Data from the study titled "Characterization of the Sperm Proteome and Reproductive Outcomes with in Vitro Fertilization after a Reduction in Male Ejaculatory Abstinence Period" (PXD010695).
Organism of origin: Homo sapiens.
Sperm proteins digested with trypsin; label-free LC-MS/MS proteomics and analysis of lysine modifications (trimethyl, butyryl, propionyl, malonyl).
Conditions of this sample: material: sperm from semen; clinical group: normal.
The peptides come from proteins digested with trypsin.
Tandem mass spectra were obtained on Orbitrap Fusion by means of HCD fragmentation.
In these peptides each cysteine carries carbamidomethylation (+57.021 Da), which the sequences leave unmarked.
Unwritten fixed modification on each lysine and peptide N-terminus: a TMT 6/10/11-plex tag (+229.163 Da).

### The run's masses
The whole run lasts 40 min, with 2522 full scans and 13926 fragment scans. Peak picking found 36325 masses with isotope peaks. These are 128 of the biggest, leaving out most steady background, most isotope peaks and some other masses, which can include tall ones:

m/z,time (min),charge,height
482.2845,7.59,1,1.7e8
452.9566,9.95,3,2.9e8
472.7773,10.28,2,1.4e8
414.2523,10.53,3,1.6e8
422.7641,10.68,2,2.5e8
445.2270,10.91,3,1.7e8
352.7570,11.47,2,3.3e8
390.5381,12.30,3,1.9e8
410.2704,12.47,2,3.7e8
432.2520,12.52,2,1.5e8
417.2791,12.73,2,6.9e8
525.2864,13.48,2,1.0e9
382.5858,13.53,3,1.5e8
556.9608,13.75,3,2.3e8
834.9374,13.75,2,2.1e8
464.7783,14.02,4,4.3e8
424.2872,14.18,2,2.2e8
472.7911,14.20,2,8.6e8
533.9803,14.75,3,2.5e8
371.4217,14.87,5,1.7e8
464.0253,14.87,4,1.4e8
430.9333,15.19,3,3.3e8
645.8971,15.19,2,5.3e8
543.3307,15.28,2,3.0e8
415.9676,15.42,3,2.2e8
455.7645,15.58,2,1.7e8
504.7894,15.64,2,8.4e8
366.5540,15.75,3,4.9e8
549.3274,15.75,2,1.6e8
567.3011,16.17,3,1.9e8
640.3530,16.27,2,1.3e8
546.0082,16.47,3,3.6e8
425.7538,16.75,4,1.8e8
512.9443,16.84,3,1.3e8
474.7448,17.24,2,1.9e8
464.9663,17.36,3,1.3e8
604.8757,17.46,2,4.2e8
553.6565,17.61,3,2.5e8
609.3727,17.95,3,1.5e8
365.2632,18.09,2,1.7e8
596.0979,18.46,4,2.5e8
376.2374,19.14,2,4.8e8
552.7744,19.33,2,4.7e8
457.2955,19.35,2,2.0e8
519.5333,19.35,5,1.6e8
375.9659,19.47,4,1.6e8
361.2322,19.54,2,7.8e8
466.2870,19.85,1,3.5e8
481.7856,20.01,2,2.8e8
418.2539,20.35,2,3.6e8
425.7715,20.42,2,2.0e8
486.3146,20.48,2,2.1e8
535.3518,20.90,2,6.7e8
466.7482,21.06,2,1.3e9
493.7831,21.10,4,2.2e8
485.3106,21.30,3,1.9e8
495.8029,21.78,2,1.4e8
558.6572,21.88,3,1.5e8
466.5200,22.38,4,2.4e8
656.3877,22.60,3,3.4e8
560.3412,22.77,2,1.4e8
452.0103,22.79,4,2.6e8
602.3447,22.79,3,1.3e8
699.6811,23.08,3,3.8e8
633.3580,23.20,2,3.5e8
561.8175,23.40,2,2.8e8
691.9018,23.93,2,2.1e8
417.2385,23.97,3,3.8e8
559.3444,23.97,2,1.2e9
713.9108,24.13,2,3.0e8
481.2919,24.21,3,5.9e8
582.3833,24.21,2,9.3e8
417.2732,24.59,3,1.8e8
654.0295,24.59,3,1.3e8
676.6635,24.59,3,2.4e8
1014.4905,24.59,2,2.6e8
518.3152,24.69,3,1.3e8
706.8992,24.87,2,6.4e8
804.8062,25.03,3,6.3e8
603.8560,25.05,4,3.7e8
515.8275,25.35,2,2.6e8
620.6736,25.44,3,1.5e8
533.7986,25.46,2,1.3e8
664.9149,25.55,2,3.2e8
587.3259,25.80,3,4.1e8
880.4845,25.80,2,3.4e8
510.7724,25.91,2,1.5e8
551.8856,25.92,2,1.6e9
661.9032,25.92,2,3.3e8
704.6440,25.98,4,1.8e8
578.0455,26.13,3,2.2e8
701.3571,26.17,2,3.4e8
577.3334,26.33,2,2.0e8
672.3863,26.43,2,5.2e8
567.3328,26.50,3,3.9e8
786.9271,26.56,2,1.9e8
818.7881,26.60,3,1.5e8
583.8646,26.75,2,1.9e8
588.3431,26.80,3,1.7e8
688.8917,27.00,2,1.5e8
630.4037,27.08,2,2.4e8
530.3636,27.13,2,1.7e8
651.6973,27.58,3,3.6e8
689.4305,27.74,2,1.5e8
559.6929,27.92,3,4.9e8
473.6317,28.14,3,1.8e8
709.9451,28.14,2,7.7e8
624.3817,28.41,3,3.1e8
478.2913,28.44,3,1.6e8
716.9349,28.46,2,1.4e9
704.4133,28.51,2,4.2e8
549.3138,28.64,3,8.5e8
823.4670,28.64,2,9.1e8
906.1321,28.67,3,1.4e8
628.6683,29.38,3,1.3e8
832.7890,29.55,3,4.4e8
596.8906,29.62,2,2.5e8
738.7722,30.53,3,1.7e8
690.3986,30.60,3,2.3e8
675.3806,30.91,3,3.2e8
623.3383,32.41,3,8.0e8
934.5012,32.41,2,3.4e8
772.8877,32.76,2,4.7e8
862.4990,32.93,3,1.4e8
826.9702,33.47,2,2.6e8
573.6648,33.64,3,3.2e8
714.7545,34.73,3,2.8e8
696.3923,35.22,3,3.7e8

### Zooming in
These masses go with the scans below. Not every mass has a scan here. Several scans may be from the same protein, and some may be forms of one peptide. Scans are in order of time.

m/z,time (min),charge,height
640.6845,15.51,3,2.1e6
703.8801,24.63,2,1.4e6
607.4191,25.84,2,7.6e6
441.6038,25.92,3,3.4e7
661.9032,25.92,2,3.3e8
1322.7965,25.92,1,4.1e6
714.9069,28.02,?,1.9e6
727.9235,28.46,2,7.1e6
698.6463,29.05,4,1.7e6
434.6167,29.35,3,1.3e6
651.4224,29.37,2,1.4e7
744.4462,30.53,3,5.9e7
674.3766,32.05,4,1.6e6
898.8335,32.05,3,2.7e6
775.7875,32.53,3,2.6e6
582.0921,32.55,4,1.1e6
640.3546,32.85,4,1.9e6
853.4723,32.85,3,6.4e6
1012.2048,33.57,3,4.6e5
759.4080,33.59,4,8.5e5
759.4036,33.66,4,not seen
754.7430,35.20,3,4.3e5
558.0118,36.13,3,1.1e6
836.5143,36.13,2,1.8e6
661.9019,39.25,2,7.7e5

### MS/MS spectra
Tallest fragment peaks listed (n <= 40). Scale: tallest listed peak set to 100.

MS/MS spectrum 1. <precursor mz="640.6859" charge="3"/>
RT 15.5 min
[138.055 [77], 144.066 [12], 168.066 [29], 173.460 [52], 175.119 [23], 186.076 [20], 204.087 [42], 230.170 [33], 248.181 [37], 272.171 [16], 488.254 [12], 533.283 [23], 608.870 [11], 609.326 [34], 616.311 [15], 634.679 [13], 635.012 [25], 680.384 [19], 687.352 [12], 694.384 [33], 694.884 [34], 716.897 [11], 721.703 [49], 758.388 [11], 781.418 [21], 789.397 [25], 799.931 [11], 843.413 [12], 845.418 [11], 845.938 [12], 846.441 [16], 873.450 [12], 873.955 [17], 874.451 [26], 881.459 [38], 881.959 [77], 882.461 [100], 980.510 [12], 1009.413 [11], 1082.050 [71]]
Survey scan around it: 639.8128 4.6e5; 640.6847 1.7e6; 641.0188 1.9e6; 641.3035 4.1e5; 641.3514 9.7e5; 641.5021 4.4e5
What it could be:
1) EEQAASANKPNFR - confident, 99%
What each peak is:
[138.055 [77] [unknown], 144.066 [12] [unknown], 168.066 [29] [unknown], 173.460 [52] [unknown], 175.119 [23] [y1], 186.076 [20] [unknown], 204.087 [42] [unknown], 230.170 [33] [tag ion], 248.181 [37] [unknown], 272.171 [16] [unknown], 488.254 [12] [b2], 533.283 [23] [y4], 608.870 [11] [unknown], 609.326 [34] [unknown], 616.311 [15] [b3], 634.679 [13] [parent-H2O 3+], 635.012 [25] [parent-NH3 3+], 680.384 [19] [unknown], 687.352 [12] [b4], 694.384 [33] [b9 2+], 694.884 [34] [b9 2+ isotope], 716.897 [11] [y11 2+], 721.703 [49] [unknown], 758.388 [11] [b5], 781.418 [21] [y12 2+], 789.397 [25] [unknown], 799.931 [11] [b11 2+], 843.413 [12] [unknown], 845.418 [11] [b6], 845.938 [12] [unknown], 846.441 [16] [unknown], 873.450 [12] [unknown], 873.955 [17] [unknown], 874.451 [26] [unknown], 881.459 [38] [unknown], 881.959 [77] [unknown], 882.461 [100] [unknown], 980.510 [12] [unknown], 1009.413 [11] [unknown], 1082.050 [71] [unknown]]

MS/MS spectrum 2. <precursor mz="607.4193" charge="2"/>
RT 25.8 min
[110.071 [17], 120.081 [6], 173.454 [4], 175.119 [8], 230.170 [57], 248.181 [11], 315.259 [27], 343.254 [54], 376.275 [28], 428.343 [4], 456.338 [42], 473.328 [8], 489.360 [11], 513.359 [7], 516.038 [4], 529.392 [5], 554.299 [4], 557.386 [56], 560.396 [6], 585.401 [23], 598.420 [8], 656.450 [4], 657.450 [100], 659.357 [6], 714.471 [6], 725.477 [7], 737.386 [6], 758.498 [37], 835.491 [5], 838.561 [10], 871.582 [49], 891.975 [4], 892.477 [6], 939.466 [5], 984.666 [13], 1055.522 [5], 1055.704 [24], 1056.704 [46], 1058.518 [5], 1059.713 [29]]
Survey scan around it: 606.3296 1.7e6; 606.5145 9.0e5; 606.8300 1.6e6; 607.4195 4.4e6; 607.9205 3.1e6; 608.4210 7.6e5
What it could be:
1) ILTPALK - confident, 99%
What each peak is:
[110.071 [17] [unknown], 120.081 [6] [unknown], 173.454 [4] [unknown], 175.119 [8] [unknown], 230.170 [57] [tag ion], 248.181 [11] [unknown], 315.259 [27] [a1], 343.254 [54] [b1], 376.275 [28] [y1], 428.343 [4] [a2], 456.338 [42] [b2], 473.328 [8] [unknown], 489.360 [11] [y2], 513.359 [7] [unknown], 516.038 [4] [unknown], 529.392 [5] [a3], 554.299 [4] [unknown], 557.386 [56] [b3], 560.396 [6] [y3], 585.401 [23] [unknown], 598.420 [8] [unknown], 656.450 [4] [unknown], 657.450 [100] [y4], 659.357 [6] [unknown], 714.471 [6] [unknown], 725.477 [7] [b5], 737.386 [6] [unknown], 758.498 [37] [y5], 835.491 [5] [unknown], 838.561 [10] [b6], 871.582 [49] [y6], 891.975 [4] [unknown], 892.477 [6] [unknown], 939.466 [5] [unknown], 984.666 [13] [unknown], 1055.522 [5] [unknown], 1055.704 [24] [unknown], 1056.704 [46] [unknown], 1058.518 [5] [unknown], 1059.713 [29] [unknown]]

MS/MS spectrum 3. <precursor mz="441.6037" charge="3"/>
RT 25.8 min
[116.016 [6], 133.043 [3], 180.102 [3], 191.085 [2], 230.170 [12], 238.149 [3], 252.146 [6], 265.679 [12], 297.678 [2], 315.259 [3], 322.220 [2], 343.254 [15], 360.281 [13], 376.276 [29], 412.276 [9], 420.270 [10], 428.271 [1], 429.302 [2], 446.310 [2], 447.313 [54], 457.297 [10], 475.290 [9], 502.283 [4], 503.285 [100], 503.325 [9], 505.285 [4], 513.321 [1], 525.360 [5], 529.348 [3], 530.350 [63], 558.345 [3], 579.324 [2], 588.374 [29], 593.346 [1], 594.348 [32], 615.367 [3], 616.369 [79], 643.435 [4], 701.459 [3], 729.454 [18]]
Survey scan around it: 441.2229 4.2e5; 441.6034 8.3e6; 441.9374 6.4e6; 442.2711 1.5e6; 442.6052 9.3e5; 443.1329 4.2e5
What it could be:
1) LCLIM(ox)AK - confident, 99%
What each peak is:
[116.016 [6] [unknown], 133.043 [3] [imm(C(cam))], 180.102 [3] [unknown], 191.085 [2] [unknown], 230.170 [12] [tag ion], 238.149 [3] [unknown], 252.146 [6] [unknown], 265.679 [12] [y3-CH4SO 2+], 297.678 [2] [y3 2+], 315.259 [3] [a1], 322.220 [2] [unknown], 343.254 [15] [b1], 360.281 [13] [unknown], 376.276 [29] [y1], 412.276 [9] [unknown], 420.270 [10] [parent-CH4SO 3+], 428.271 [1] [unknown], 429.302 [2] [y2-H2O], 446.310 [2] [unknown], 447.313 [54] [y2], 457.297 [10] [unknown], 475.290 [9] [a2], 502.283 [4] [unknown], 503.285 [100] [b2], 503.325 [9] [unknown], 505.285 [4] [unknown], 513.321 [1] [unknown], 525.360 [5] [unknown], 529.348 [3] [unknown], 530.350 [63] [y3-CH4SO], 558.345 [3] [unknown], 579.324 [2] [unknown], 588.374 [29] [a3], 593.346 [1] [unknown], 594.348 [32] [y3], 615.367 [3] [unknown], 616.369 [79] [b3], 643.435 [4] [y4-CH4SO], 701.459 [3] [a4], 729.454 [18] [b4]]

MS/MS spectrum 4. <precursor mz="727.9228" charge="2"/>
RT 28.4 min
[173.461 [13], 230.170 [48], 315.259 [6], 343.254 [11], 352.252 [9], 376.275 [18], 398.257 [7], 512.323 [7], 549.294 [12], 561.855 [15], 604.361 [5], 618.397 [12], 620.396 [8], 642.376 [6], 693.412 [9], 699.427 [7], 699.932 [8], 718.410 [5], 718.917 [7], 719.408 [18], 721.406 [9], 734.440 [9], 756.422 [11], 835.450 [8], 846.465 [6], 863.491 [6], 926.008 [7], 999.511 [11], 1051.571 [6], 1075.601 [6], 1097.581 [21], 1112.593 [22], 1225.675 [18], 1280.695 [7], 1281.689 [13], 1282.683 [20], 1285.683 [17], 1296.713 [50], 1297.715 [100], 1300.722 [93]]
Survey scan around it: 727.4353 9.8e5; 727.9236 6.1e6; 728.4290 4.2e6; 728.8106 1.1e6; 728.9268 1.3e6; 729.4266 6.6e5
What it could be:
1) LLNENPFK with a sodium ion in place of a proton (+21.982 Da); the site is not settled - probable, 90%
What each peak is:
[173.461 [13] [unknown], 230.170 [48] [tag ion], 315.259 [6] [a1], 343.254 [11] [b1], 352.252 [9] [unknown], 376.275 [18] [y1], 398.257 [7] [unknown], 512.323 [7] [unknown], 549.294 [12] [unknown], 561.855 [15] [unknown], 604.361 [5] [unknown], 618.397 [12] [unknown], 620.396 [8] [y3], 642.376 [6] [unknown], 693.412 [9] [a4], 699.427 [7] [unknown], 699.932 [8] [unknown], 718.410 [5] [unknown], 718.917 [7] [parent-H2O 2+], 719.408 [18] [parent-NH3 2+], 721.406 [9] [b4], 734.440 [9] [y4], 756.422 [11] [unknown], 835.450 [8] [b5], 846.465 [6] [unknown], 863.491 [6] [unknown], 926.008 [7] [unknown], 999.511 [11] [y6], 1051.571 [6] [unknown], 1075.601 [6] [unknown], 1097.581 [21] [unknown], 1112.593 [22] [y7], 1225.675 [18] [unknown], 1280.695 [7] [unknown], 1281.689 [13] [unknown], 1282.683 [20] [unknown], 1285.683 [17] [unknown], 1296.713 [50] [unknown], 1297.715 [100] [unknown], 1300.722 [93] [unknown]]

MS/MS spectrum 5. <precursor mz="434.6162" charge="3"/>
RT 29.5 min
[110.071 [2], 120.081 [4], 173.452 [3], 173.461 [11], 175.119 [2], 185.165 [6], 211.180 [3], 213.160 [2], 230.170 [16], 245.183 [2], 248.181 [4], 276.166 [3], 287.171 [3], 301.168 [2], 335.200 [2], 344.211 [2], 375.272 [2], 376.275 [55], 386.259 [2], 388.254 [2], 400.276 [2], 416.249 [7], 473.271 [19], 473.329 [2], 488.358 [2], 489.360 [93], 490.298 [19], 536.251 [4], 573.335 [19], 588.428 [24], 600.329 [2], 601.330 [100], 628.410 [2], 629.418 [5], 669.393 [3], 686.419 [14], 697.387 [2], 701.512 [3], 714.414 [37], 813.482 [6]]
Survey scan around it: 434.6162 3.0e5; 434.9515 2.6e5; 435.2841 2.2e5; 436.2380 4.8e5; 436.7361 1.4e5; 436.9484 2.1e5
What it could be:
1) WGQIVLK - confident, 99%
What each peak is:
[110.071 [2] [unknown], 120.081 [4] [unknown], 173.452 [3] [unknown], 173.461 [11] [unknown], 175.119 [2] [unknown], 185.165 [6] [IV-CO internal], 211.180 [3] [unknown], 213.160 [2] [IV internal], 230.170 [16] [tag ion], 245.183 [2] [y2 2+], 248.181 [4] [unknown], 276.166 [3] [unknown], 287.171 [3] [unknown], 301.168 [2] [unknown], 335.200 [2] [unknown], 344.211 [2] [unknown], 375.272 [2] [unknown], 376.275 [55] [y1], 386.259 [2] [unknown], 388.254 [2] [a1], 400.276 [2] [unknown], 416.249 [7] [b1], 473.271 [19] [b2], 473.329 [2] [unknown], 488.358 [2] [unknown], 489.360 [93] [y2], 490.298 [19] [unknown], 536.251 [4] [unknown], 573.335 [19] [a3], 588.428 [24] [y3], 600.329 [2] [unknown], 601.330 [100] [b3], 628.410 [2] [unknown], 629.418 [5] [unknown], 669.393 [3] [unknown], 686.419 [14] [a4], 697.387 [2] [b4-NH3], 701.512 [3] [y4], 714.414 [37] [b4], 813.482 [6] [b5]]

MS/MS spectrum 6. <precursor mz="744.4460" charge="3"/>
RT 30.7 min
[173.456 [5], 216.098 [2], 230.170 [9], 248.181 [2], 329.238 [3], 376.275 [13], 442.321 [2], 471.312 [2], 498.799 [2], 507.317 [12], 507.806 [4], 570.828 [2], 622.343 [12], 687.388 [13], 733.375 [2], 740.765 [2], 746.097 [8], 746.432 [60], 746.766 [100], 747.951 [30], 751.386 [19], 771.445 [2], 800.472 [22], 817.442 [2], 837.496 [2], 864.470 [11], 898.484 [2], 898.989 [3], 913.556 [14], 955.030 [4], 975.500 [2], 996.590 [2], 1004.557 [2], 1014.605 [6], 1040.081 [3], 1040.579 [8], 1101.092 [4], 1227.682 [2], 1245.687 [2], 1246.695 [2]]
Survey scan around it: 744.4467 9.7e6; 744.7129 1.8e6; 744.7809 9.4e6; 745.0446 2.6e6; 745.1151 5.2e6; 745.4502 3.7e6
What it could be: unidentified

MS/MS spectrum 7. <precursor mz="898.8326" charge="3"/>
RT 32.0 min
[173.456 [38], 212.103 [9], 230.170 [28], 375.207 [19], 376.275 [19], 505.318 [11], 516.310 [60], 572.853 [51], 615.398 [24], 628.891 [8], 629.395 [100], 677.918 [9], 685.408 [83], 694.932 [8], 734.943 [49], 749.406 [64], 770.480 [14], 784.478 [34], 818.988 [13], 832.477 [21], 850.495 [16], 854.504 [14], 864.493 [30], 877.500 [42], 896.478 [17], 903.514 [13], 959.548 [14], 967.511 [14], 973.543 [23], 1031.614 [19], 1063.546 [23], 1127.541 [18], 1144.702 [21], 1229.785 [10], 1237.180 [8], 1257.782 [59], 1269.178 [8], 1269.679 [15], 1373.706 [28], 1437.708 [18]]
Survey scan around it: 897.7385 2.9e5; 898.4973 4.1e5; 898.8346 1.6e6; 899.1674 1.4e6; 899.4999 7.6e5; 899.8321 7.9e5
What it could be:
1) DTIKDLLPNVCAFPM(ox)EK - confident, 99%
What each peak is:
[173.456 [38] [unknown], 212.103 [9] [PN internal], 230.170 [28] [tag ion], 375.207 [19] [y4 2+], 376.275 [19] [y1], 505.318 [11] [y2], 516.310 [60] [b5 2+], 572.853 [51] [b6 2+], 615.398 [24] [unknown], 628.891 [8] [unknown], 629.395 [100] [b7 2+], 677.918 [9] [b8 2+], 685.408 [83] [y4-CH4SO], 694.932 [8] [unknown], 734.943 [49] [b9 2+], 749.406 [64] [y4], 770.480 [14] [unknown], 784.478 [34] [b10 2+], 818.988 [13] [unknown], 832.477 [21] [y5-CH4SO], 850.495 [16] [unknown], 854.504 [14] [unknown], 864.493 [30] [b11 2+], 877.500 [42] [parent-CH4SO 3+], 896.478 [17] [y5], 903.514 [13] [y6-CH4SO], 959.548 [14] [unknown], 967.511 [14] [y6], 973.543 [23] [b13 2+], 1031.614 [19] [b5], 1063.546 [23] [y7-CH4SO], 1127.541 [18] [y7], 1144.702 [21] [b6], 1229.785 [10] [a7], 1237.180 [8] [unknown], 1257.782 [59] [b7], 1269.178 [8] [unknown], 1269.679 [15] [unknown], 1373.706 [28] [y10-CH4SO], 1437.708 [18] [y10]]

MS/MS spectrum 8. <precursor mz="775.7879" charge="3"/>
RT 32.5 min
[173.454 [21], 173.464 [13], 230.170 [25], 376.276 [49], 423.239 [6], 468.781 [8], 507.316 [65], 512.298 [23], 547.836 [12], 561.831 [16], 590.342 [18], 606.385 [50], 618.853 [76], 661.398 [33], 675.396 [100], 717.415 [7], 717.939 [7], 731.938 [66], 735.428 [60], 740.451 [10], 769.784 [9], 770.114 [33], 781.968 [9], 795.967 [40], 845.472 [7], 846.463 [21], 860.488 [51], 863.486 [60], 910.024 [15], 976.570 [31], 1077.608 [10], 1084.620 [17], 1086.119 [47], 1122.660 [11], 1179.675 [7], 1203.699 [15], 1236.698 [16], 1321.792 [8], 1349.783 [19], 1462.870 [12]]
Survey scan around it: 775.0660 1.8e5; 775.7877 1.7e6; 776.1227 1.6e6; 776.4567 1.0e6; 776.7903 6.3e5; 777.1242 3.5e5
What it could be:
1) EKGYSVGGLLQEVMK - confident, 99%
What each peak is:
[173.454 [21] [unknown], 173.464 [13] [unknown], 230.170 [25] [tag ion], 376.276 [49] [y1], 423.239 [6] [y5-H2O 2+], 468.781 [8] [b4 2+], 507.316 [65] [y2], 512.298 [23] [b5 2+], 547.836 [12] [unknown], 561.831 [16] [b6 2+], 590.342 [18] [b7 2+], 606.385 [50] [y3], 618.853 [76] [b8 2+], 661.398 [33] [unknown], 675.396 [100] [b9 2+], 717.415 [7] [y4-H2O], 717.939 [7] [unknown], 731.938 [66] [b10 2+], 735.428 [60] [y4], 740.451 [10] [unknown], 769.784 [9] [parent-H2O 3+], 770.114 [33] [parent-NH3 3+], 781.968 [9] [unknown], 795.967 [40] [b11 2+], 845.472 [7] [y5-H2O], 846.463 [21] [y5-NH3], 860.488 [51] [b12 2+], 863.486 [60] [y5], 910.024 [15] [b13 2+], 976.570 [31] [y6], 1077.608 [10] [unknown], 1084.620 [17] [unknown], 1086.119 [47] [unknown], 1122.660 [11] [b6], 1179.675 [7] [b7], 1203.699 [15] [y9], 1236.698 [16] [b8], 1321.792 [8] [a9], 1349.783 [19] [b9], 1462.870 [12] [b10]]

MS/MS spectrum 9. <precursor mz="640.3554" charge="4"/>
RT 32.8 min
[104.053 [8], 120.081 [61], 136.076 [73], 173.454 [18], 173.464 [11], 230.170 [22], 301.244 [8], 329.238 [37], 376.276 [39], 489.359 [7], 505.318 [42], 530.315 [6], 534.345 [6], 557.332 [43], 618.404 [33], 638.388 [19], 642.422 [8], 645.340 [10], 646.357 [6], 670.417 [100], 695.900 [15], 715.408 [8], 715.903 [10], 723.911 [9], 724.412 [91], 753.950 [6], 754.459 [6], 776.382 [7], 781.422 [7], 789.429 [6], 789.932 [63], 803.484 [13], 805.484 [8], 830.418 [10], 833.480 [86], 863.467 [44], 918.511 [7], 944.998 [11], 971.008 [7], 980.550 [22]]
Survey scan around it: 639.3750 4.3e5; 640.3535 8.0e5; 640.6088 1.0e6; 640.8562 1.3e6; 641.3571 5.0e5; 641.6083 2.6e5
What it could be:
1) VPMLYFMGDKDGQLEK - confident, 99%
What each peak is:
[104.053 [8] [imm(M)], 120.081 [61] [imm(F)], 136.076 [73] [imm(Y)], 173.454 [18] [unknown], 173.464 [11] [unknown], 230.170 [22] [tag ion], 301.244 [8] [a1], 329.238 [37] [b1], 376.276 [39] [y1], 489.359 [7] [unknown], 505.318 [42] [y2], 530.315 [6] [GDK internal], 534.345 [6] [unknown], 557.332 [43] [b3], 618.404 [33] [y3], 638.388 [19] [y7 2+], 642.422 [8] [a4], 645.340 [10] [GDKD internal], 646.357 [6] [unknown], 670.417 [100] [b4], 695.900 [15] [y8 2+], 715.408 [8] [y9-H2O 2+], 715.903 [10] [y9-NH3 2+], 723.911 [9] [unknown], 724.412 [91] [y9 2+], 753.950 [6] [unknown], 754.459 [6] [unknown], 776.382 [7] [unknown], 781.422 [7] [y10-NH3 2+], 789.429 [6] [unknown], 789.932 [63] [y10 2+], 803.484 [13] [y5], 805.484 [8] [a5], 830.418 [10] [unknown], 833.480 [86] [b5], 863.467 [44] [y11 2+], 918.511 [7] [y6], 944.998 [11] [y12 2+], 971.008 [7] [b13 2+], 980.550 [22] [b6]]

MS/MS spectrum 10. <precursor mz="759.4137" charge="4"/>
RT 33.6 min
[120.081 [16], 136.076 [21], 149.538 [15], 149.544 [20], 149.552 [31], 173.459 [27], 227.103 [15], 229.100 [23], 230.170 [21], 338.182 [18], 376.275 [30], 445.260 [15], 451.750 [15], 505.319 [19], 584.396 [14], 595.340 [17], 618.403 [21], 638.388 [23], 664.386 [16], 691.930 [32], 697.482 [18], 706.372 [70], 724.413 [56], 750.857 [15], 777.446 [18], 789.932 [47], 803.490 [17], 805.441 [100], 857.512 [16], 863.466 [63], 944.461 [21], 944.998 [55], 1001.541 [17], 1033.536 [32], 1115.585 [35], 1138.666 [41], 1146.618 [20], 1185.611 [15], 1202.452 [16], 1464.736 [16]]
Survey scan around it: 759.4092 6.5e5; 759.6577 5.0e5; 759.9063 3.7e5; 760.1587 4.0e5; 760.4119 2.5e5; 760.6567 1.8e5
Against scan 9, the neutral mass is about 476.23 Da heavier. Recurring here: that scan's y2, y3, y5, y7 2+, y9 2+, y10 2+, y11 2+ and y12 2+.
What it could be:
1) SQFNVPMLYFMGDKDGQLEK - probable, 90%
What each peak is:
[120.081 [16] [imm(F)], 136.076 [21] [imm(Y)], 149.538 [15] [unknown], 149.544 [20] [unknown], 149.552 [31] [unknown], 173.459 [27] [unknown], 227.103 [15] [unknown], 229.100 [23] [PM internal], 230.170 [21] [tag ion], 338.182 [18] [unknown], 376.275 [30] [y1], 445.260 [15] [b2], 451.750 [15] [unknown], 505.319 [19] [y2], 584.396 [14] [unknown], 595.340 [17] [unknown], 618.403 [21] [y3], 638.388 [23] [y7 2+], 664.386 [16] [unknown], 691.930 [32] [unknown], 697.482 [18] [unknown], 706.372 [70] [b4], 724.413 [56] [y9 2+], 750.857 [15] [unknown], 777.446 [18] [a5], 789.932 [47] [y10 2+], 803.490 [17] [y5], 805.441 [100] [b5], 857.512 [16] [unknown], 863.466 [63] [y11 2+], 944.461 [21] [unknown], 944.998 [55] [y12 2+], 1001.541 [17] [y13 2+], 1033.536 [32] [b7], 1115.585 [35] [y15 2+], 1138.666 [41] [unknown], 1146.618 [20] [b8], 1185.611 [15] [unknown], 1202.452 [16] [unknown], 1464.736 [16] [unknown]]

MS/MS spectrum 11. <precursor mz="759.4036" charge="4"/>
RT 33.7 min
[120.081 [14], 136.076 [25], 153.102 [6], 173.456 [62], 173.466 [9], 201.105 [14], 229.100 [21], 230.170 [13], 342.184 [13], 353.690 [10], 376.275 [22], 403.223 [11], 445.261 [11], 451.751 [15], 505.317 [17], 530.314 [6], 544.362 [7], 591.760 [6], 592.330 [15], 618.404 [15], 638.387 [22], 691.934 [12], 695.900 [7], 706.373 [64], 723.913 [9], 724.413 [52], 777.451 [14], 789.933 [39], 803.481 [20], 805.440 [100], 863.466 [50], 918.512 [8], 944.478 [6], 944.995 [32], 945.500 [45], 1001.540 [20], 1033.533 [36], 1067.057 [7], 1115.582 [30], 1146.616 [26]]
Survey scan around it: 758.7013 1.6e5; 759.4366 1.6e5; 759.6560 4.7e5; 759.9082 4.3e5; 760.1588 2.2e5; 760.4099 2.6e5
The same precursor as scan 10 and at about the same time. Shared peaks include that scan's y5, y7 2+, y9 2+, y10 2+, y11 2+, y12 2+, y13 2+ and y15 2+.
What it could be:
1) SQFNVPMLYFMGDKDGQLEK - confident, 99%
What each peak is:
[120.081 [14] [imm(F)], 136.076 [25] [imm(Y)], 153.102 [6] [unknown], 173.456 [62] [unknown], 173.466 [9] [unknown], 201.105 [14] [PM-CO internal], 229.100 [21] [PM internal], 230.170 [13] [tag ion], 342.184 [13] [PML internal], 353.690 [10] [unknown], 376.275 [22] [y1], 403.223 [11] [unknown], 445.261 [11] [b2], 451.751 [15] [unknown], 505.317 [17] [y2], 530.314 [6] [GDK internal], 544.362 [7] [unknown], 591.760 [6] [unknown], 592.330 [15] [b3], 618.404 [15] [y3], 638.387 [22] [y7 2+], 691.934 [12] [unknown], 695.900 [7] [y8 2+], 706.373 [64] [b4], 723.913 [9] [unknown], 724.413 [52] [y9 2+], 777.451 [14] [a5], 789.933 [39] [y10 2+], 803.481 [20] [y5], 805.440 [100] [b5], 863.466 [50] [y11 2+], 918.512 [8] [y6], 944.478 [6] [unknown], 944.995 [32] [y12 2+], 945.500 [45] [y12 2+ isotope], 1001.540 [20] [y13 2+], 1033.533 [36] [b7], 1067.057 [7] [y14 2+], 1115.582 [30] [y15 2+], 1146.616 [26] [b8]]

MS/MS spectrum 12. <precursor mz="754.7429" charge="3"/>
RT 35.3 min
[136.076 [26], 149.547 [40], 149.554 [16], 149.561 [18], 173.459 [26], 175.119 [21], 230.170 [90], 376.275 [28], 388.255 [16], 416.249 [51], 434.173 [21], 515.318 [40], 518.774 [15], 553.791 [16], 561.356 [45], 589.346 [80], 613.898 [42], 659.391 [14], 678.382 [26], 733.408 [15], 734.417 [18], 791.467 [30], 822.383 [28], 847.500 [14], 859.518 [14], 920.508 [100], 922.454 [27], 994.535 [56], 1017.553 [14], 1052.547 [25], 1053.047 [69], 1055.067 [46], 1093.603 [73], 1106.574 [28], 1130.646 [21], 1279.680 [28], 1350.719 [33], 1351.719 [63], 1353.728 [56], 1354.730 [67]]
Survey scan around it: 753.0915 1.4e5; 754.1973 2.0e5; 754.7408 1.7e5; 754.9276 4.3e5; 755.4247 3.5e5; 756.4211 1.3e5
What it could be: no confident match

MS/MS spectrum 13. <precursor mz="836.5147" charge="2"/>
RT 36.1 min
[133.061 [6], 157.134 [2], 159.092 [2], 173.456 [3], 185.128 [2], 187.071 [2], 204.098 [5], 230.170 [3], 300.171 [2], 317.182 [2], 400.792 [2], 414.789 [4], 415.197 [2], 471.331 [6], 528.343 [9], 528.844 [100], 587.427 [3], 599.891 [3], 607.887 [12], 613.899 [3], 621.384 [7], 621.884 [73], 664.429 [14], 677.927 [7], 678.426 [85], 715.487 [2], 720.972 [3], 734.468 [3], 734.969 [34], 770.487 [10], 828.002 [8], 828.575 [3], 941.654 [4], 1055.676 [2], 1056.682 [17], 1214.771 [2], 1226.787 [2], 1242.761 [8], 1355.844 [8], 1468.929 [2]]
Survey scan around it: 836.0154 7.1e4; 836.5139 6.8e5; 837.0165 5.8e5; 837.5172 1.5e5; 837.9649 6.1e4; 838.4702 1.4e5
What it could be:
1) KQLLDWLLAN - confident, 99%
What each peak is:
[133.061 [6] [y1], 157.134 [2] [LA-CO internal], 159.092 [2] [imm(W)], 173.456 [3] [unknown], 185.128 [2] [LA internal], 187.071 [2] [y2-NH3], 204.098 [5] [y2], 230.170 [3] [tag ion], 300.171 [2] [WL internal], 317.182 [2] [y3], 400.792 [2] [unknown], 414.789 [4] [unknown], 415.197 [2] [LDW internal], 471.331 [6] [unknown], 528.343 [9] [unknown], 528.844 [100] [b5 2+], 587.427 [3] [b1], 599.891 [3] [unknown], 607.887 [12] [unknown], 613.899 [3] [unknown], 621.384 [7] [unknown], 621.884 [73] [b6 2+], 664.429 [14] [unknown], 677.927 [7] [unknown], 678.426 [85] [b7 2+], 715.487 [2] [b2], 720.972 [3] [unknown], 734.468 [3] [unknown], 734.969 [34] [b8 2+], 770.487 [10] [b9 2+], 828.002 [8] [parent-NH3 2+], 828.575 [3] [b3], 941.654 [4] [b4], 1055.676 [2] [unknown], 1056.682 [17] [b5], 1214.771 [2] [a6], 1226.787 [2] [unknown], 1242.761 [8] [b6], 1355.844 [8] [b7], 1468.929 [2] [b8]]

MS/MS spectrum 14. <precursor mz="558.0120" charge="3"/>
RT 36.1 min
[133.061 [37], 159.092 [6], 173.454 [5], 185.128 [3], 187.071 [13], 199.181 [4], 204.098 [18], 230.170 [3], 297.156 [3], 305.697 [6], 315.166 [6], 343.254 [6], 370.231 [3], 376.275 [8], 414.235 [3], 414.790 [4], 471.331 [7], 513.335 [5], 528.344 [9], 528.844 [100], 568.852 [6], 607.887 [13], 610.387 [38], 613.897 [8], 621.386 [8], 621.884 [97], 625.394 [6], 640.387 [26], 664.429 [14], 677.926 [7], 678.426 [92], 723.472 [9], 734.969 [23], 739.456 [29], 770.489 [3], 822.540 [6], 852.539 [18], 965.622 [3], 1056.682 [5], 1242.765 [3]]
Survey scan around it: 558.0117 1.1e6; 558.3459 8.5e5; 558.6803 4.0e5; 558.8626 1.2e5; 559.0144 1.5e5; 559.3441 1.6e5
Same neutral mass as scan 13, at another charge and at about the same time. Recurring here: scan 13's b5 2+, b6, b6 2+, b7 2+, b8 2+, b9 2+, y1 and y2.
What it could be:
1) KQLLDWLLAN - confident, 99%
What each peak is:
[133.061 [37] [y1], 159.092 [6] [imm(W)], 173.454 [5] [unknown], 185.128 [3] [LA internal], 187.071 [13] [y2-NH3], 199.181 [4] [unknown], 204.098 [18] [y2], 230.170 [3] [tag ion], 297.156 [3] [unknown], 305.697 [6] [unknown], 315.166 [6] [unknown], 343.254 [6] [unknown], 370.231 [3] [unknown], 376.275 [8] [unknown], 414.235 [3] [unknown], 414.790 [4] [b3 2+], 471.331 [7] [b4 2+], 513.335 [5] [unknown], 528.344 [9] [unknown], 528.844 [100] [b5 2+], 568.852 [6] [unknown], 607.887 [13] [unknown], 610.387 [38] [unknown], 613.897 [8] [unknown], 621.386 [8] [unknown], 621.884 [97] [b6 2+], 625.394 [6] [unknown], 640.387 [26] [unknown], 664.429 [14] [unknown], 677.926 [7] [unknown], 678.426 [92] [b7 2+], 723.472 [9] [unknown], 734.969 [23] [b8 2+], 739.456 [29] [unknown], 770.489 [3] [b9 2+], 822.540 [6] [unknown], 852.539 [18] [unknown], 965.622 [3] [unknown], 1056.682 [5] [b5], 1242.765 [3] [b6]]

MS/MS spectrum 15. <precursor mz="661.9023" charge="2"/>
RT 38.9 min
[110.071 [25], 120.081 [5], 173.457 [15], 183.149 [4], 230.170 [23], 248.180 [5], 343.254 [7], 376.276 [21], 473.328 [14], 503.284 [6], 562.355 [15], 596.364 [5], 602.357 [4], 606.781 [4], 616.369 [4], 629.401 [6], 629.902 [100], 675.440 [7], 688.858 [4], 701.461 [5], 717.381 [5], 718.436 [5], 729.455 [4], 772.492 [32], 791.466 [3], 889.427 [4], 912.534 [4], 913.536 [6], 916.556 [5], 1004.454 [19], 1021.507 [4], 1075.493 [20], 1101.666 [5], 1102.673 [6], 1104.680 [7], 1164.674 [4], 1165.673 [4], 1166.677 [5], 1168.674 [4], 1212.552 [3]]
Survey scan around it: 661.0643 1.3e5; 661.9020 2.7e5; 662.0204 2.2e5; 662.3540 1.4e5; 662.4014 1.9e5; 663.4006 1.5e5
The same neutral mass as scan 3, at another charge, but 13 min later. The peaks in common include scan 3's b1, b2, b3, b4 and y1.
What it could be:
1) LCLIM(ox)AK - probable, 90%
What each peak is:
[110.071 [25] [unknown], 120.081 [5] [unknown], 173.457 [15] [unknown], 183.149 [4] [unknown], 230.170 [23] [tag ion], 248.180 [5] [unknown], 343.254 [7] [b1], 376.276 [21] [y1], 473.328 [14] [unknown], 503.284 [6] [b2], 562.355 [15] [unknown], 596.364 [5] [unknown], 602.357 [4] [unknown], 606.781 [4] [unknown], 616.369 [4] [b3], 629.401 [6] [unknown], 629.902 [100] [parent-CH4SO 2+], 675.440 [7] [unknown], 688.858 [4] [unknown], 701.461 [5] [a4], 717.381 [5] [unknown], 718.436 [5] [unknown], 729.455 [4] [b4], 772.492 [32] [unknown], 791.466 [3] [unknown], 889.427 [4] [unknown], 912.534 [4] [unknown], 913.536 [6] [unknown], 916.556 [5] [unknown], 1004.454 [19] [unknown], 1021.507 [4] [unknown], 1075.493 [20] [unknown], 1101.666 [5] [unknown], 1102.673 [6] [unknown], 1104.680 [7] [unknown], 1164.674 [4] [unknown], 1165.673 [4] [unknown], 1166.677 [5] [unknown], 1168.674 [4] [unknown], 1212.552 [3] [unknown]]

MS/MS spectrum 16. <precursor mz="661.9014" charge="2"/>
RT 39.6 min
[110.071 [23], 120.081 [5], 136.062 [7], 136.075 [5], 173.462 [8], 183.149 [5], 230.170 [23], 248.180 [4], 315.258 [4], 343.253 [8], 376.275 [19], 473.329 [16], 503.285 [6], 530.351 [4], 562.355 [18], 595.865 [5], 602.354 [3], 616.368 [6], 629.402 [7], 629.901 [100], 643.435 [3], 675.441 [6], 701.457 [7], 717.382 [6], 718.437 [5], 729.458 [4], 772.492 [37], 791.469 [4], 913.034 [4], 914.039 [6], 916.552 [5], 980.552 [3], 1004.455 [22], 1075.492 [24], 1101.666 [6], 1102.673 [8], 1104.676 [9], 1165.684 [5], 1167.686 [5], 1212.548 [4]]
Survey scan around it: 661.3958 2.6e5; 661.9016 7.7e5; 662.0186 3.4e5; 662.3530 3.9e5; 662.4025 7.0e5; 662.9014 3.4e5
The same neutral mass as scan 3, at another charge, but 14 min later. The peaks in common include that scan's b1, b2, b3, b4 and y1.
What it could be:
1) LCLIM(ox)AK - probable, 90%
What each peak is:
[110.071 [23] [unknown], 120.081 [5] [unknown], 136.062 [7] [unknown], 136.075 [5] [unknown], 173.462 [8] [unknown], 183.149 [5] [unknown], 230.170 [23] [tag ion], 248.180 [4] [unknown], 315.258 [4] [a1], 343.253 [8] [b1], 376.275 [19] [y1], 473.329 [16] [unknown], 503.285 [6] [b2], 530.351 [4] [y3-CH4SO], 562.355 [18] [unknown], 595.865 [5] [unknown], 602.354 [3] [unknown], 616.368 [6] [b3], 629.402 [7] [unknown], 629.901 [100] [parent-CH4SO 2+], 643.435 [3] [y4-CH4SO], 675.441 [6] [unknown], 701.457 [7] [a4], 717.382 [6] [unknown], 718.437 [5] [unknown], 729.458 [4] [b4], 772.492 [37] [unknown], 791.469 [4] [unknown], 913.034 [4] [unknown], 914.039 [6] [unknown], 916.552 [5] [y6-CH4SO], 980.552 [3] [y6], 1004.455 [22] [unknown], 1075.492 [24] [unknown], 1101.666 [6] [unknown], 1102.673 [8] [unknown], 1104.676 [9] [unknown], 1165.684 [5] [unknown], 1167.686 [5] [unknown], 1212.548 [4] [unknown]]

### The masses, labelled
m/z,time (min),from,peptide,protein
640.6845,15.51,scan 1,EEQAASANKPNFR,AKAP4
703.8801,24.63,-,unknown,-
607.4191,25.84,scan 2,ILTPALK,EEFSEC
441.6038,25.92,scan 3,LCLIM(ox)AK,AKAP4
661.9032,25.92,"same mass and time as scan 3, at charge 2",LCLIM(ox)AK,AKAP4
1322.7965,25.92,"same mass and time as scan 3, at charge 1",LCLIM(ox)AK,AKAP4
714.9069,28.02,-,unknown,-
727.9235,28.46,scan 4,"LLNENPFK, carrying a sodium ion in place of a proton (+21.982 Da) at an undetermined site",AKAP4
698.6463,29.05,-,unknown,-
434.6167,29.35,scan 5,WGQIVLK,RNPEP
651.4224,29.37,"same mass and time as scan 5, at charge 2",WGQIVLK,RNPEP
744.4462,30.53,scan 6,unknown,-
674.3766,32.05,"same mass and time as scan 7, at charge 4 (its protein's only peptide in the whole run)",DTIKDLLPNVCAFPM(ox)EK,SPINT3 (rests on one peptide)
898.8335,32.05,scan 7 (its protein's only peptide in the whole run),DTIKDLLPNVCAFPM(ox)EK,SPINT3 (rests on one peptide)
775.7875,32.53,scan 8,EKGYSVGGLLQEVMK,AKAP4
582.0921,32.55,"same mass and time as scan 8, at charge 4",EKGYSVGGLLQEVMK,AKAP4
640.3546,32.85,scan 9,VPMLYFMGDKDGQLEK,AKAP4
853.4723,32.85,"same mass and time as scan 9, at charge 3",VPMLYFMGDKDGQLEK,AKAP4
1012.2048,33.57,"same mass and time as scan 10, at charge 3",SQFNVPMLYFMGDKDGQLEK,AKAP4
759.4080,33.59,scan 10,SQFNVPMLYFMGDKDGQLEK,AKAP4
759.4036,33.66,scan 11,SQFNVPMLYFMGDKDGQLEK,AKAP4
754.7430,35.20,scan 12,unknown,-
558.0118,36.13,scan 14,KQLLDWLLAN,AKAP4
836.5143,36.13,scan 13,KQLLDWLLAN,AKAP4
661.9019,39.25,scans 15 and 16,LCLIM(ox)AK,AKAP4

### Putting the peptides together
- Scans 1, 3, 4, 8, 9, 10, 11, 13, 14, 15 and 16: 7 peptides of A-kinase anchor protein 4 (AKAP4, Q5JQC9). These scans cover residues 637-644, 707-713, 725-737, 784-803, 813-827 and 844-853 of its 854 residues.